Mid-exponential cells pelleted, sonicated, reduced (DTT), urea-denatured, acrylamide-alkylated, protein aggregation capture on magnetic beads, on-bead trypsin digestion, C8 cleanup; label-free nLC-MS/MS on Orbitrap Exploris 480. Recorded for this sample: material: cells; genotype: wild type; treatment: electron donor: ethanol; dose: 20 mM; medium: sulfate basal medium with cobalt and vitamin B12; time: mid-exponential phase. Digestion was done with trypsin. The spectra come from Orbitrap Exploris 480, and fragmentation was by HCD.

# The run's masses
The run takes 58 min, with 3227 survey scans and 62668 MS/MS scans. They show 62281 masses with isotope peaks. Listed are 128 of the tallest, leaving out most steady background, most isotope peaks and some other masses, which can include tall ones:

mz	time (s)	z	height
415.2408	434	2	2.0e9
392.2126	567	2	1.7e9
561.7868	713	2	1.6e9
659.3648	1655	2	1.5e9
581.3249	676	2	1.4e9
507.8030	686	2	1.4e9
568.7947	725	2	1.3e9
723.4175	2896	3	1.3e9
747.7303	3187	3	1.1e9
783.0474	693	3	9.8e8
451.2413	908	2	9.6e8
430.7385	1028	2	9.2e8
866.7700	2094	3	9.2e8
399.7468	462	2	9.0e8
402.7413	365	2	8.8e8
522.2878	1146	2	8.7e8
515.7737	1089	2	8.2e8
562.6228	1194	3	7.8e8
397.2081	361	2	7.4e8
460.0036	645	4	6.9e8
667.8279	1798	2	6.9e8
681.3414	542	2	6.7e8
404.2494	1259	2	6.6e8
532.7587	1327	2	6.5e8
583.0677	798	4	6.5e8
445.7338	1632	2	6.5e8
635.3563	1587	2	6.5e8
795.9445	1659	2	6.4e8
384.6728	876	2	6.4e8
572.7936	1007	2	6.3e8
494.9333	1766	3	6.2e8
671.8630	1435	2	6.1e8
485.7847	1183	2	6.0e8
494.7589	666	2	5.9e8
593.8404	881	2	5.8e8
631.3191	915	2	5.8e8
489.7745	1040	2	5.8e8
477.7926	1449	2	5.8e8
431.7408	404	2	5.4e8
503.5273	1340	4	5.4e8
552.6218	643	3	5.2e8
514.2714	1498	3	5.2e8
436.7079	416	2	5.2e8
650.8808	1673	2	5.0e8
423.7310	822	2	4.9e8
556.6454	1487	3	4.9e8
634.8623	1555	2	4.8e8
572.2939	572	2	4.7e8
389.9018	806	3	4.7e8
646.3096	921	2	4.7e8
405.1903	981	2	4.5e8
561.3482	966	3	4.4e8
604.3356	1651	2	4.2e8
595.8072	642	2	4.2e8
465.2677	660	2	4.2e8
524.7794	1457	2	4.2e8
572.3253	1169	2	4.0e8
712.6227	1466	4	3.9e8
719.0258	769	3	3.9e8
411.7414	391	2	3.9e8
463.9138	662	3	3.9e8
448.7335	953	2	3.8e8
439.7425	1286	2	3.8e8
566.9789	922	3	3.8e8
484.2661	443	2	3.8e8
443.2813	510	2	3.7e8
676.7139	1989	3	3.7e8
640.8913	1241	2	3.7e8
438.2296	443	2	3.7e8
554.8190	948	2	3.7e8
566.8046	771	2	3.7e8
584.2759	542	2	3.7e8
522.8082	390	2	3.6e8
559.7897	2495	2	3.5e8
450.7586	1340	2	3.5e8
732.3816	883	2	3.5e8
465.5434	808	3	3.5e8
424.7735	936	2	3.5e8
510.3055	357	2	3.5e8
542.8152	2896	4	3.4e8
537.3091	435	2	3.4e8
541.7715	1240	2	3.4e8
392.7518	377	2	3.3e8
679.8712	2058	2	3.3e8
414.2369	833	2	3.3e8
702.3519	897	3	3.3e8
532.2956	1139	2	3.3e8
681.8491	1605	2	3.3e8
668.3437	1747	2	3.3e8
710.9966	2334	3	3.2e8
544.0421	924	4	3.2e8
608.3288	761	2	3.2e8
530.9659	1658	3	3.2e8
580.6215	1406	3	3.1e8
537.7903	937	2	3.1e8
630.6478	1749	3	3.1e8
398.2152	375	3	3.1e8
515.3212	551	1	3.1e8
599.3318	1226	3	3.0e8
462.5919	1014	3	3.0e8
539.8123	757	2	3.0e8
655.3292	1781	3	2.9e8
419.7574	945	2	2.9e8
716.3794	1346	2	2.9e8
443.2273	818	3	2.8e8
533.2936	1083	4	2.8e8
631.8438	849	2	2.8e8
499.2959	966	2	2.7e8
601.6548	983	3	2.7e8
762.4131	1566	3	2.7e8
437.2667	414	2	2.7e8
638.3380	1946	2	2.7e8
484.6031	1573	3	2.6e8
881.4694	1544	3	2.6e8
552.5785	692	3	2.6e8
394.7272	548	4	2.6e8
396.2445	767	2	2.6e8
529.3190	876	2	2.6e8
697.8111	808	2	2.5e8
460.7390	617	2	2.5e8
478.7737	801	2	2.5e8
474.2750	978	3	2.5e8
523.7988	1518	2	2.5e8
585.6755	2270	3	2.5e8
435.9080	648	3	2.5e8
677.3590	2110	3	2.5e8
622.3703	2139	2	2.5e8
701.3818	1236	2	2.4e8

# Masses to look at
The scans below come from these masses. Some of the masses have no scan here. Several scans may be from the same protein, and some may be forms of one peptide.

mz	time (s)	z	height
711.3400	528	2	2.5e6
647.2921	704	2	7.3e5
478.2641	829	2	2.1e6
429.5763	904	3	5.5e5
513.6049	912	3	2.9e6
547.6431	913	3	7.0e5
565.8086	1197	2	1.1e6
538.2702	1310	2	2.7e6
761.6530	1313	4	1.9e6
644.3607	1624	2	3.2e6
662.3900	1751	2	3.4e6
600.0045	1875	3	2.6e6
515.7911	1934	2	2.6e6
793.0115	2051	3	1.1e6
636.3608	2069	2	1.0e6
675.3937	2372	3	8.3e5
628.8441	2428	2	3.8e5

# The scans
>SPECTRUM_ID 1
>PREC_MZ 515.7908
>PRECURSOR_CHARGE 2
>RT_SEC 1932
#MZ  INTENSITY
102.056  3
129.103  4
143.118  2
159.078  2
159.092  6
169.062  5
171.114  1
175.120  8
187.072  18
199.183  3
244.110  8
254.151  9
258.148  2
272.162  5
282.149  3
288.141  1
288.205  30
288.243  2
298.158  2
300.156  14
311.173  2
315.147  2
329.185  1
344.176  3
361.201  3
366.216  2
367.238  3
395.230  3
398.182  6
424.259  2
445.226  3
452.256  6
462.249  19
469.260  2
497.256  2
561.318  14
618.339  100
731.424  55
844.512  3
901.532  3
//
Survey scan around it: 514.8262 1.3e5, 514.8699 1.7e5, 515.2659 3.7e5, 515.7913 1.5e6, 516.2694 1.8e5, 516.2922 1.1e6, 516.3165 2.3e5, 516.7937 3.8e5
First choice: EGILGVTWR
Match confidence: high
Fragment annotation: 618.34 (y5); 731.42 (y6); 462.25 (y3); 187.07 (b2); 561.32 (y4); 300.16 (b3); 175.12 (y1); 159.09 (immonium W); 452.26 (b5-H2O); 272.16 (a3); 169.06 (b2-H2O); 844.51 (y7); 361.20 (y2); 282.15 (b3-H2O); 901.53 (y8); 344.18 (y2-NH3); 102.06 (a1); 445.23 (y3-NH3); 395.23 (b4-H2O); 258.15 (int GVT); 143.12 (int GI-CO); 159.08 (a2); 366.22 (y6^2); 171.11 (int GI)

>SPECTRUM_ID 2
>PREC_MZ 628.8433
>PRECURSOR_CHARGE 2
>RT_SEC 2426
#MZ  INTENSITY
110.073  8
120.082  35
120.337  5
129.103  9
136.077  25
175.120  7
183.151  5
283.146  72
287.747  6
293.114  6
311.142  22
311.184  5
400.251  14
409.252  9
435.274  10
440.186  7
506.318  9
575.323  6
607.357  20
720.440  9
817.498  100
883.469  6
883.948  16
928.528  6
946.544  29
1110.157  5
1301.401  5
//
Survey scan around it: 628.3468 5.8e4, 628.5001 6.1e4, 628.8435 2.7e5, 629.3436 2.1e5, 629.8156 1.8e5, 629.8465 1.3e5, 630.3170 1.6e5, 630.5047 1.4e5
First choice: FYEPLTAIFR
Match confidence: high
Fragment annotation: 817.50 (y7); 283.15 (a2); 120.08 (immonium F); 946.54 (y8); 136.08 (immonium Y); 311.14 (b2); 607.36 (y5); 400.25 (y7-H2O^2); 435.27 (y3); 720.44 (y6); 409.25 (y7^2); 506.32 (y4); 440.19 (b3); 175.12 (y1); 293.11 (int YE); 928.53 (y8-H2O)

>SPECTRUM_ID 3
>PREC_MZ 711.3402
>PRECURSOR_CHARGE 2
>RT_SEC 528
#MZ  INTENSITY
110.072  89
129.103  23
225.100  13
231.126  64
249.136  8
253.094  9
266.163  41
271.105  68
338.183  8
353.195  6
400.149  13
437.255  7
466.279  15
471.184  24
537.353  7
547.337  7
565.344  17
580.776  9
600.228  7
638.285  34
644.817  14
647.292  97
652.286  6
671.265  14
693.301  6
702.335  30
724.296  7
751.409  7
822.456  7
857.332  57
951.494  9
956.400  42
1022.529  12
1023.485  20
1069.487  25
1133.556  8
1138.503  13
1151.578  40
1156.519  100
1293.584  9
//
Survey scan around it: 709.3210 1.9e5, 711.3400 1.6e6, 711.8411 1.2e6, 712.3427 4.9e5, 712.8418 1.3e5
First choice: KHSLVGEAEAEHD
Match confidence: high
Fragment annotation: 1156.52 (y11); 647.29 (y12^2); 110.07 (immonium H); 271.11 (y2); 857.33 (y8); 956.40 (y9); 266.16 (b2); 1151.58 (b11); 638.29 (y12-H2O^2); 702.34 (precursor-H2O^2); 1069.49 (y10); 471.18 (y4); 565.34 (b5); 466.28 (b4); 644.82 (b12^2); 671.27 (y6); 400.15 (y3); 1138.50 (y11-H2O); 225.10 (int HS); 1022.53 (b10); 253.09 (y2-H2O); 951.49 (b9); 1293.58 (y12); 1133.56 (b11-H2O); 249.14 (b2-NH3); 338.18 (int HSL); 600.23 (y5); 547.34 (b5-H2O); 751.41 (b7); 822.46 (b8); 537.35 (a5); 437.26 (int HSLV); 353.20 (b3)

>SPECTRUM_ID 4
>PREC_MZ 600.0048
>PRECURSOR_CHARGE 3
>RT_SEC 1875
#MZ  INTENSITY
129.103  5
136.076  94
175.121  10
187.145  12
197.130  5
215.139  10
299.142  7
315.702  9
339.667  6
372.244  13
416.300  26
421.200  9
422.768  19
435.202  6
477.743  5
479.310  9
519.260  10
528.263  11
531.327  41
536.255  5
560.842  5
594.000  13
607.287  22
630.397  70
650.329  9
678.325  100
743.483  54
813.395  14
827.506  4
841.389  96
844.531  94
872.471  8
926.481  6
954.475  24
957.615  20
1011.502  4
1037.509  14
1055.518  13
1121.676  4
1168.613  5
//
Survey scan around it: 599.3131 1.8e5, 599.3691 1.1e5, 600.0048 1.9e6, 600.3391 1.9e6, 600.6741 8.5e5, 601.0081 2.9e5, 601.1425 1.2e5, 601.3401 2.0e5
First choice: RYDTAAYLTLVDKLR
Match confidence: high
Fragment annotation: 678.33 (b6); 841.39 (b7); 844.53 (y7); 136.08 (immonium Y); 630.40 (y5); 743.48 (y6); 531.33 (y4); 416.30 (y3); 954.48 (b8); 607.29 (b5); 957.62 (y8); 422.77 (y7^2); 813.40 (a7); 1037.51 (b9-H2O); 1055.52 (b9); 372.24 (y6^2); 594.00 (precursor-H2O^3); 187.15 (int LT-CO); 528.26 (b9^2); 519.26 (b9-H2O^2); 175.12 (y1); 215.14 (int LT); 479.31 (y8^2); 421.20 (b7^2); 315.70 (y5^2); 650.33 (a6); 926.48 (a8); 435.20 (b3); 339.67 (b6^2); 477.74 (b8^2); 536.26 (b4); 197.13 (int LT-H2O); 1168.61 (b10); 560.84 (y9^2); 827.51 (y7-NH3)

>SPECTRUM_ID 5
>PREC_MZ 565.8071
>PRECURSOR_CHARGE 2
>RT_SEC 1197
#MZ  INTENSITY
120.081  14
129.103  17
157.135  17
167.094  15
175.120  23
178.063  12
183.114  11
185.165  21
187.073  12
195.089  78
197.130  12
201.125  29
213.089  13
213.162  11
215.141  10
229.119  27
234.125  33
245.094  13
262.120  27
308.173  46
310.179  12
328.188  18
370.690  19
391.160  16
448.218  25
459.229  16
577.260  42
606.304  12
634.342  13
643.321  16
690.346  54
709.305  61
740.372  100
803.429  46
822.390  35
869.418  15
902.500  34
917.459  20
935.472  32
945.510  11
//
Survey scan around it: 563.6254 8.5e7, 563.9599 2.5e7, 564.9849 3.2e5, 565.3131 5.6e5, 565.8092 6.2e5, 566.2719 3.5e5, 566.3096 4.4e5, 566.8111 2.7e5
First choice: EVVLIEGESR
Match confidence: fairly high
Fragment annotation: 690.35 (y6); 803.43 (y7); 577.26 (y5); 902.50 (y8); 201.13 (a2); 229.12 (b2); 448.22 (y4); 175.12 (y1); 328.19 (b3); 310.18 (b3-H2O)

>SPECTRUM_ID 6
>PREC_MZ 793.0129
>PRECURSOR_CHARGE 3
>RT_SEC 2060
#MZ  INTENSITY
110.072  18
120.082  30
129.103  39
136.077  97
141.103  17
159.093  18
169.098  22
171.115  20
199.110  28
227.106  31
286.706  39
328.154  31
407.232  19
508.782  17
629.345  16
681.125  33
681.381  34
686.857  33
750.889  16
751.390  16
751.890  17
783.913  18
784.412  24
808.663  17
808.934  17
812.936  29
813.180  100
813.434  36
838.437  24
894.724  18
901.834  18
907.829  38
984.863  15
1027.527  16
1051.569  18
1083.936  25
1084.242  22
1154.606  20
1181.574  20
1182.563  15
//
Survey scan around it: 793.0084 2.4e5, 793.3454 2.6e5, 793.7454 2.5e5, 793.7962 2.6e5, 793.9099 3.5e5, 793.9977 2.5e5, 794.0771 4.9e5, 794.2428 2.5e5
First choice: not identified

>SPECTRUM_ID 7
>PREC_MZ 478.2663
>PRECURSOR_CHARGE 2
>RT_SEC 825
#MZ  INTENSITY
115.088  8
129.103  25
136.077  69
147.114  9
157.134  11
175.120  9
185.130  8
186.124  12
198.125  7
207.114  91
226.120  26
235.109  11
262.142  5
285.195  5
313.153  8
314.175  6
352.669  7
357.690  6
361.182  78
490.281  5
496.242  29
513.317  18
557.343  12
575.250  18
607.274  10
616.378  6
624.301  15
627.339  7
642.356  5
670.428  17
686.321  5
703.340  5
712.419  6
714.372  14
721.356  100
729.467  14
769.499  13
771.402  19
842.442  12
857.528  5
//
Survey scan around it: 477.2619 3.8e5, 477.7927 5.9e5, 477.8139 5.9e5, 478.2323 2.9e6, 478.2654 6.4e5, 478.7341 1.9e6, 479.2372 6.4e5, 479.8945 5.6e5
First choice: LAEEPQLR
Match confidence: fairly high
Fragment annotation: 771.40 (y6); 513.32 (y4); 842.44 (y7); 157.13 (a2); 175.12 (y1); 185.13 (b2); 314.18 (b3); 642.36 (y5)
Probably mixed in: GKVIALPTR, charge 2, m/z 477.81; its peaks: 186.12 (b2); 285.20 (b3); 557.34 (y5); 670.43 (y6); 769.50 (y7)

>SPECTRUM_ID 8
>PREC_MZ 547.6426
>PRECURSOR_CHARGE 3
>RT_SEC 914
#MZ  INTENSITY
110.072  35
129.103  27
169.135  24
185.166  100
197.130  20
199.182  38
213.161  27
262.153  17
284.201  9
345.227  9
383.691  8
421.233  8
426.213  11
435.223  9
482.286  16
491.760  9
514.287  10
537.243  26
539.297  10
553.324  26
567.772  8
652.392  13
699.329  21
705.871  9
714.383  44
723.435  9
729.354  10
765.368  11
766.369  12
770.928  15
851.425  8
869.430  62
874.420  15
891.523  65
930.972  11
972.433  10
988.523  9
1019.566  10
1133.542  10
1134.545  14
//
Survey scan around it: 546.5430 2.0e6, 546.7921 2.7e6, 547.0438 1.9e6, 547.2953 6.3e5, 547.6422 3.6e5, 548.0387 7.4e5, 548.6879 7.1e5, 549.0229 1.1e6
First choice: VLGVDHQPAAVAHGLR picked at isotope +1
Match confidence: high
Fragment annotation: 185.17 (a2); 891.52 (y9); 714.38 (y14^2); 110.07 (immonium H); 213.16 (b2); 553.32 (y5); 482.29 (y4); 770.93 (y15^2); 652.39 (y6); 514.29 (y15^3); 723.44 (y7); 988.52 (b10); 345.23 (y3); 705.87 (y14-NH3^2)

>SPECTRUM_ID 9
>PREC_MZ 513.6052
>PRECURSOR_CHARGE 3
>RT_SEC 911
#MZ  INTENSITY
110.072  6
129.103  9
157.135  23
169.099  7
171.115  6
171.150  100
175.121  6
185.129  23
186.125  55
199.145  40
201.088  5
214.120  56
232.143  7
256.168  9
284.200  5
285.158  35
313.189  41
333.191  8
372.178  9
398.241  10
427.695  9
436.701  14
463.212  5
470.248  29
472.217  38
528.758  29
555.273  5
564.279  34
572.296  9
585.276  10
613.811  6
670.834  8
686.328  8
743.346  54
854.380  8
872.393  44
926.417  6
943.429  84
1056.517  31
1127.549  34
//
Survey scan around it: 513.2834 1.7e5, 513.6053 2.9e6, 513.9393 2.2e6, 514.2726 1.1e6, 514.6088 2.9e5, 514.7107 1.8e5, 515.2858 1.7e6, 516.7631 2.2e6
First choice: VVNVALAEGTDHTGR
Match confidence: high
Fragment annotation: 171.15 (a2); 943.43 (y9); 214.12 (int VN); 186.13 (int VN-CO); 743.35 (y7); 872.39 (y8); 313.19 (b3); 199.15 (b2); 472.22 (y9^2); 285.16 (int NVA); 564.28 (y11^2); 1127.55 (y11); 1056.52 (y10); 470.25 (y4); 528.76 (y10^2); 185.13 (int AL); 157.14 (int AL-CO); 436.70 (y8^2); 398.24 (int NVAL); 585.28 (y5); 372.18 (y7^2); 256.17 (int ALA); 427.70 (y8-H2O^2); 686.33 (y6); 670.83 (y13^2); 854.38 (y8-H2O); 333.19 (y3); 232.14 (y2); 613.81 (y12^2); 175.12 (y1); 926.42 (y9-NH3); 171.12 (int VA); 110.07 (immonium H); 555.27 (y11-H2O^2); 284.20 (int VAL); 463.21 (y9-H2O^2); 201.09 (int AE)

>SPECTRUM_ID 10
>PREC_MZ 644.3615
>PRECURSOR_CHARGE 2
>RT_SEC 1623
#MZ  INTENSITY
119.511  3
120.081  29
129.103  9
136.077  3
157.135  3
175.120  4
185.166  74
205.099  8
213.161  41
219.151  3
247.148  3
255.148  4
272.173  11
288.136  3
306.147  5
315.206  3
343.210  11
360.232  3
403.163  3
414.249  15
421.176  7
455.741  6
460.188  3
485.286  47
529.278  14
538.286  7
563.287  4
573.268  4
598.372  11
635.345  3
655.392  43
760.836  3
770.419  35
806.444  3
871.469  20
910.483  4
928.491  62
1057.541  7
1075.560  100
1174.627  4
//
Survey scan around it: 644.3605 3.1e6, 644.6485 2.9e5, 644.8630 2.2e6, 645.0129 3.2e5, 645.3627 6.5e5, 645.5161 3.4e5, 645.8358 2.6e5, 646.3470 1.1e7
First choice: LVFGTDGIAAAPR
Match confidence: high
Fragment annotation: 1075.56 (y11); 185.17 (a2); 928.49 (y10); 485.29 (y5); 655.39 (y7); 213.16 (b2); 770.42 (y8); 120.08 (immonium F); 871.47 (y9); 414.25 (y4); 529.28 (y11-H2O^2); 272.17 (y2); 598.37 (y6); 343.21 (y3); 205.10 (int FG); 1057.54 (y11-H2O); 538.29 (y11^2); 421.18 (int FGTD); 455.74 (y10-H2O^2); 306.15 (int FGT); 910.48 (y10-H2O); 255.15 (y2-NH3); 175.12 (y1); 1174.63 (y12); 288.14 (int FGT-H2O); 247.15 (int VF); 219.15 (int VF-CO); 360.23 (b3)

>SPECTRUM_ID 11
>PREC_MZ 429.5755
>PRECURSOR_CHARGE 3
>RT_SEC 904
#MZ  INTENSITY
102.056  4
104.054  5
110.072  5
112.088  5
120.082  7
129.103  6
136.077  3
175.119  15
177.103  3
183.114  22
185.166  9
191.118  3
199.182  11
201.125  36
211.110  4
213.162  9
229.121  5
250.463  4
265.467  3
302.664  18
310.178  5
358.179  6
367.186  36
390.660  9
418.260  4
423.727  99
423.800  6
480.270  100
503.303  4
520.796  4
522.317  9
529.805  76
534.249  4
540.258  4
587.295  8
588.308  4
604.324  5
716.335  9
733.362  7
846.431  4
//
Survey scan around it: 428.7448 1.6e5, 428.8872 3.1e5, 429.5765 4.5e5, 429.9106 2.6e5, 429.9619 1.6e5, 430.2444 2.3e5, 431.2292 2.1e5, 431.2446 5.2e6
Against scan 5, this peptide measures about 156.11 Da heavier. Shared peaks include that scan's b2 and y1. Shifted by that mass: that scan's y4 to 604.32 (y5 here), y5 to 733.36 (y6 here).
First choice: EVVLIEGESRR
Match confidence: high
Fragment annotation: 480.27 (y8^2); 423.73 (y7^2); 529.81 (y9^2); 367.19 (y6^2); 201.13 (a2); 302.66 (y5^2); 175.12 (y1); 185.17 (int VL-CO); 213.16 (int VL); 716.34 (y6-NH3); 587.30 (y5-NH3); 733.36 (y6); 358.18 (y6-H2O^2); 229.12 (b2); 310.18 (b3-H2O); 112.09 (immonium R-NH3); 604.32 (y5); 520.80 (y9-H2O^2); 211.11 (b2-H2O); 102.06 (a1); 418.26 (y3)

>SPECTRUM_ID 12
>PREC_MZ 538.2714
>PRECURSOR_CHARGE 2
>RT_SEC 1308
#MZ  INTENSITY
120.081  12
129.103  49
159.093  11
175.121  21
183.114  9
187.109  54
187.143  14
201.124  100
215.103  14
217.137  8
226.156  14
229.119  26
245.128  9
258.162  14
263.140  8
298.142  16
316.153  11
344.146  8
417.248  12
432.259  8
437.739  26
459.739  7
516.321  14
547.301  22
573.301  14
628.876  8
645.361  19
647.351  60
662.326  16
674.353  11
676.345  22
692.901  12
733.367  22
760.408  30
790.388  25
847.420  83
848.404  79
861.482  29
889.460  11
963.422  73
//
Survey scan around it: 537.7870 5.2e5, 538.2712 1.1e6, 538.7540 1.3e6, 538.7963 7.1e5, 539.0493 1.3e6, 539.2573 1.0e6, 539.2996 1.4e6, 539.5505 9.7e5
First choice: DLSDEVIER
Match confidence: fairly high
Fragment annotation: 201.12 (a2); 847.42 (y7); 229.12 (b2); 175.12 (y1); 645.36 (y5); 298.14 (b3-H2O); 516.32 (y4); 417.25 (y3); 316.15 (b3)
Probably mixed in: IDDADSWVR, charge 2, m/z 538.76; its peaks: 344.15 (b3); 547.30 (y4); 662.33 (y5); 733.37 (y6); 963.42 (y8)

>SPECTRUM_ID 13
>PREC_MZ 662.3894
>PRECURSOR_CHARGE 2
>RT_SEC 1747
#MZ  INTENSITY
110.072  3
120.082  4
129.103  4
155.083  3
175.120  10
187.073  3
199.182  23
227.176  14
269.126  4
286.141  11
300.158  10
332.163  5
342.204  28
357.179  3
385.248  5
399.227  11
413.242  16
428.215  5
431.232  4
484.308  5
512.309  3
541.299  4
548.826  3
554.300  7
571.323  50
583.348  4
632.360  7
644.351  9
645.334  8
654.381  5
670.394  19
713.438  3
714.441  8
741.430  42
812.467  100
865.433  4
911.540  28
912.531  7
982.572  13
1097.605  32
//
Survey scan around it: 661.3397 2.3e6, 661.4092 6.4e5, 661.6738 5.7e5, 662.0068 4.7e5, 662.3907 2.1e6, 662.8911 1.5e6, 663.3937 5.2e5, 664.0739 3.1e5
First choice: LLDAVAAVPGIER
Match confidence: high
Fragment annotation: 812.47 (y8); 571.32 (y5); 741.43 (y7); 1097.61 (y11); 911.54 (y9); 342.20 (b3); 199.18 (a2); 670.39 (y6); 413.24 (b4); 227.18 (b2); 982.57 (y10); 399.23 (int LDAV); 286.14 (int DAV); 300.16 (int LDA); 175.12 (y1); 554.30 (y5-NH3); 385.25 (a4); 654.38 (b7); 583.35 (b6); 512.31 (b5); 357.18 (int DAVA); 155.08 (int PG); 187.07 (int DA)

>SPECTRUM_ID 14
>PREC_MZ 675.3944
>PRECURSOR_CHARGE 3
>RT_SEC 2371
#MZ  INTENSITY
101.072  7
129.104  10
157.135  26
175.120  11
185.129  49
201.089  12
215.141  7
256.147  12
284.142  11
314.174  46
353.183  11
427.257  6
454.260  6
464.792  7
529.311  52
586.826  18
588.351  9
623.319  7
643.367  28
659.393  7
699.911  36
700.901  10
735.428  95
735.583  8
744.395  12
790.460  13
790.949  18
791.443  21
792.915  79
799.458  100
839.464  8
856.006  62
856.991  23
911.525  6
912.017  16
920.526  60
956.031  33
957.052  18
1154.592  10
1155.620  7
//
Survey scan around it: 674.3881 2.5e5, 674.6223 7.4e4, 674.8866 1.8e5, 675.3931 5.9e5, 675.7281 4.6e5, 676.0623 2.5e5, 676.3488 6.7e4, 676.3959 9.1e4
First choice: LAELQALLDERLAASLAAR
Match confidence: high
Fragment annotation: 799.46 (y15^2); 735.43 (y14^2); 856.01 (y16^2); 920.53 (y17^2); 529.31 (y10^2); 185.13 (b2); 314.17 (b3); 699.91 (y13^2); 956.03 (y18^2); 643.37 (y12^2); 157.14 (a2); 586.83 (y11^2); 790.95 (y15-NH3^2); 912.02 (y17-NH3^2); 790.46 (y15-H2O^2); 201.09 (int AE); 175.12 (y1); 588.35 (y6); 464.79 (y9^2); 101.07 (immonium Q); 659.39 (y7); 1155.62 (y11-NH3); 427.26 (b4); 911.53 (y17-H2O^2)

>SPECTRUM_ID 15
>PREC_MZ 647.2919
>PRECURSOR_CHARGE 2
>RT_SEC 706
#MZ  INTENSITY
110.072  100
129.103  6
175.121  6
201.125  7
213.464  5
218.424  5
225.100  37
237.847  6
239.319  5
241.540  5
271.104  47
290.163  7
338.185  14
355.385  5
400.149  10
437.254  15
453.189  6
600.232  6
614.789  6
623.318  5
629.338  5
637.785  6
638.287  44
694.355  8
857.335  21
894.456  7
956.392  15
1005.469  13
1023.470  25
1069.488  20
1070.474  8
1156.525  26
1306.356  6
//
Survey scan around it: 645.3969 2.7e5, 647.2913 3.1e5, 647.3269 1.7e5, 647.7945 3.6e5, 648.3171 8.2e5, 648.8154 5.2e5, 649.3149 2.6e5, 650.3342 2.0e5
Against scan 3, the neutral mass is about 128.10 Da lighter. Shared peaks include that scan's y2, y3, y5, y8, y9, y10 and y11. Shifted by that mass: scan 3's b3 to 225.10 (b2 here), b4 to 338.19 (b3 here), b5 to 437.25 (b4 here), b7 to 623.32 (b6 here), b8 to 694.36 (b7 here).
First choice: HSLVGEAEAEHD
Match confidence: high
Fragment annotation: 110.07 (immonium H); 271.10 (y2); 638.29 (precursor-H2O^2); 225.10 (b2); 1156.53 (y11); 1023.47 (b10); 857.34 (y8); 1069.49 (y10); 437.25 (b4); 956.39 (y9); 338.19 (b3); 1005.47 (b10-H2O); 400.15 (y3); 694.36 (b7); 201.13 (int SL); 600.23 (y5); 623.32 (b6)

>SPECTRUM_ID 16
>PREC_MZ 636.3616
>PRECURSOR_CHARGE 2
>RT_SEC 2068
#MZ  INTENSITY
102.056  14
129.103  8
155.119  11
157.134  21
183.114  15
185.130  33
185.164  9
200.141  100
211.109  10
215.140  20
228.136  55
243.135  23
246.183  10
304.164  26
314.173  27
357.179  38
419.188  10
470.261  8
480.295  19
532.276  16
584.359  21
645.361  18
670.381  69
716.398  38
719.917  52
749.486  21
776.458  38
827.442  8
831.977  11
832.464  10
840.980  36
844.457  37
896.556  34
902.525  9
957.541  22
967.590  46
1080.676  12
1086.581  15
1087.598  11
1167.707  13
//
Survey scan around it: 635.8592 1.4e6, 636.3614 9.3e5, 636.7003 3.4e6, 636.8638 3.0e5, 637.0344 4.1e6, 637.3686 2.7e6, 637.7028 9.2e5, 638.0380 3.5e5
First choice: LAELQALLDER picked at isotope +1
Match confidence: high
Fragment annotation: 716.40 (y6); 844.46 (y7); 185.13 (b2); 314.17 (b3); 304.16 (y2); 957.54 (y8); 157.13 (a2); 645.36 (y5); 532.28 (y4); 1086.58 (y9); 102.06 (immonium E); 419.19 (y3)

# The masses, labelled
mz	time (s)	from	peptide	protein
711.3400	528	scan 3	KHSLVGEAEAEHD	miaB
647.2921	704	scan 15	HSLVGEAEAEHD	miaB
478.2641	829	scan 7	LAEEPQLR	miaB
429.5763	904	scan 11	EVVLIEGESRR	miaB
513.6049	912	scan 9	VVNVALAEGTDHTGR	miaB
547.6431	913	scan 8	VLGVDHQPAAVAHGLR picked at isotope +1	Methyltransferase type 11 (A0A4P6HI87)
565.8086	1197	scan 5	EVVLIEGESR	miaB
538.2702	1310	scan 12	DLSDEVIER	miaB
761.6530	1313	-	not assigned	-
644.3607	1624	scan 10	LVFGTDGIAAAPR	miaB
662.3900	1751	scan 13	LLDAVAAVPGIER	miaB
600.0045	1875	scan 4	RYDTAAYLTLVDKLR	miaB
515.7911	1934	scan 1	EGILGVTWR	miaB
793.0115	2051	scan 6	not assigned	-
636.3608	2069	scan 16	LAELQALLDER picked at isotope +1	miaB
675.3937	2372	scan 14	LAELQALLDERLAASLAAR	miaB
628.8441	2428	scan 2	FYEPLTAIFR	Methyltransferase type 11 (A0A4P6HI87)

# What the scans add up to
- Scans 1, 3, 4, 5, 7, 9, 10, 11, 12, 13, 14, 15 and 16: 13 peptides of tRNA-2-methylthio-N(6)-dimethylallyladenosine synthase (miaB, A0A4P6HPP0, Solidesulfovibrio carbinolicus). These scans cover residues 97-109, 114-121, 218-230, 240-248, 277-291, 359-377, 382-401, 409-423 and 434-446 of its 446 residues.
- Scans 2 and 8: 2 peptides of Methyltransferase type 11 (C3Y92_06245, A0A4P6HI87, Solidesulfovibrio carbinolicus). These scans cover residues 110-125 and 165-174 of its 231 residues.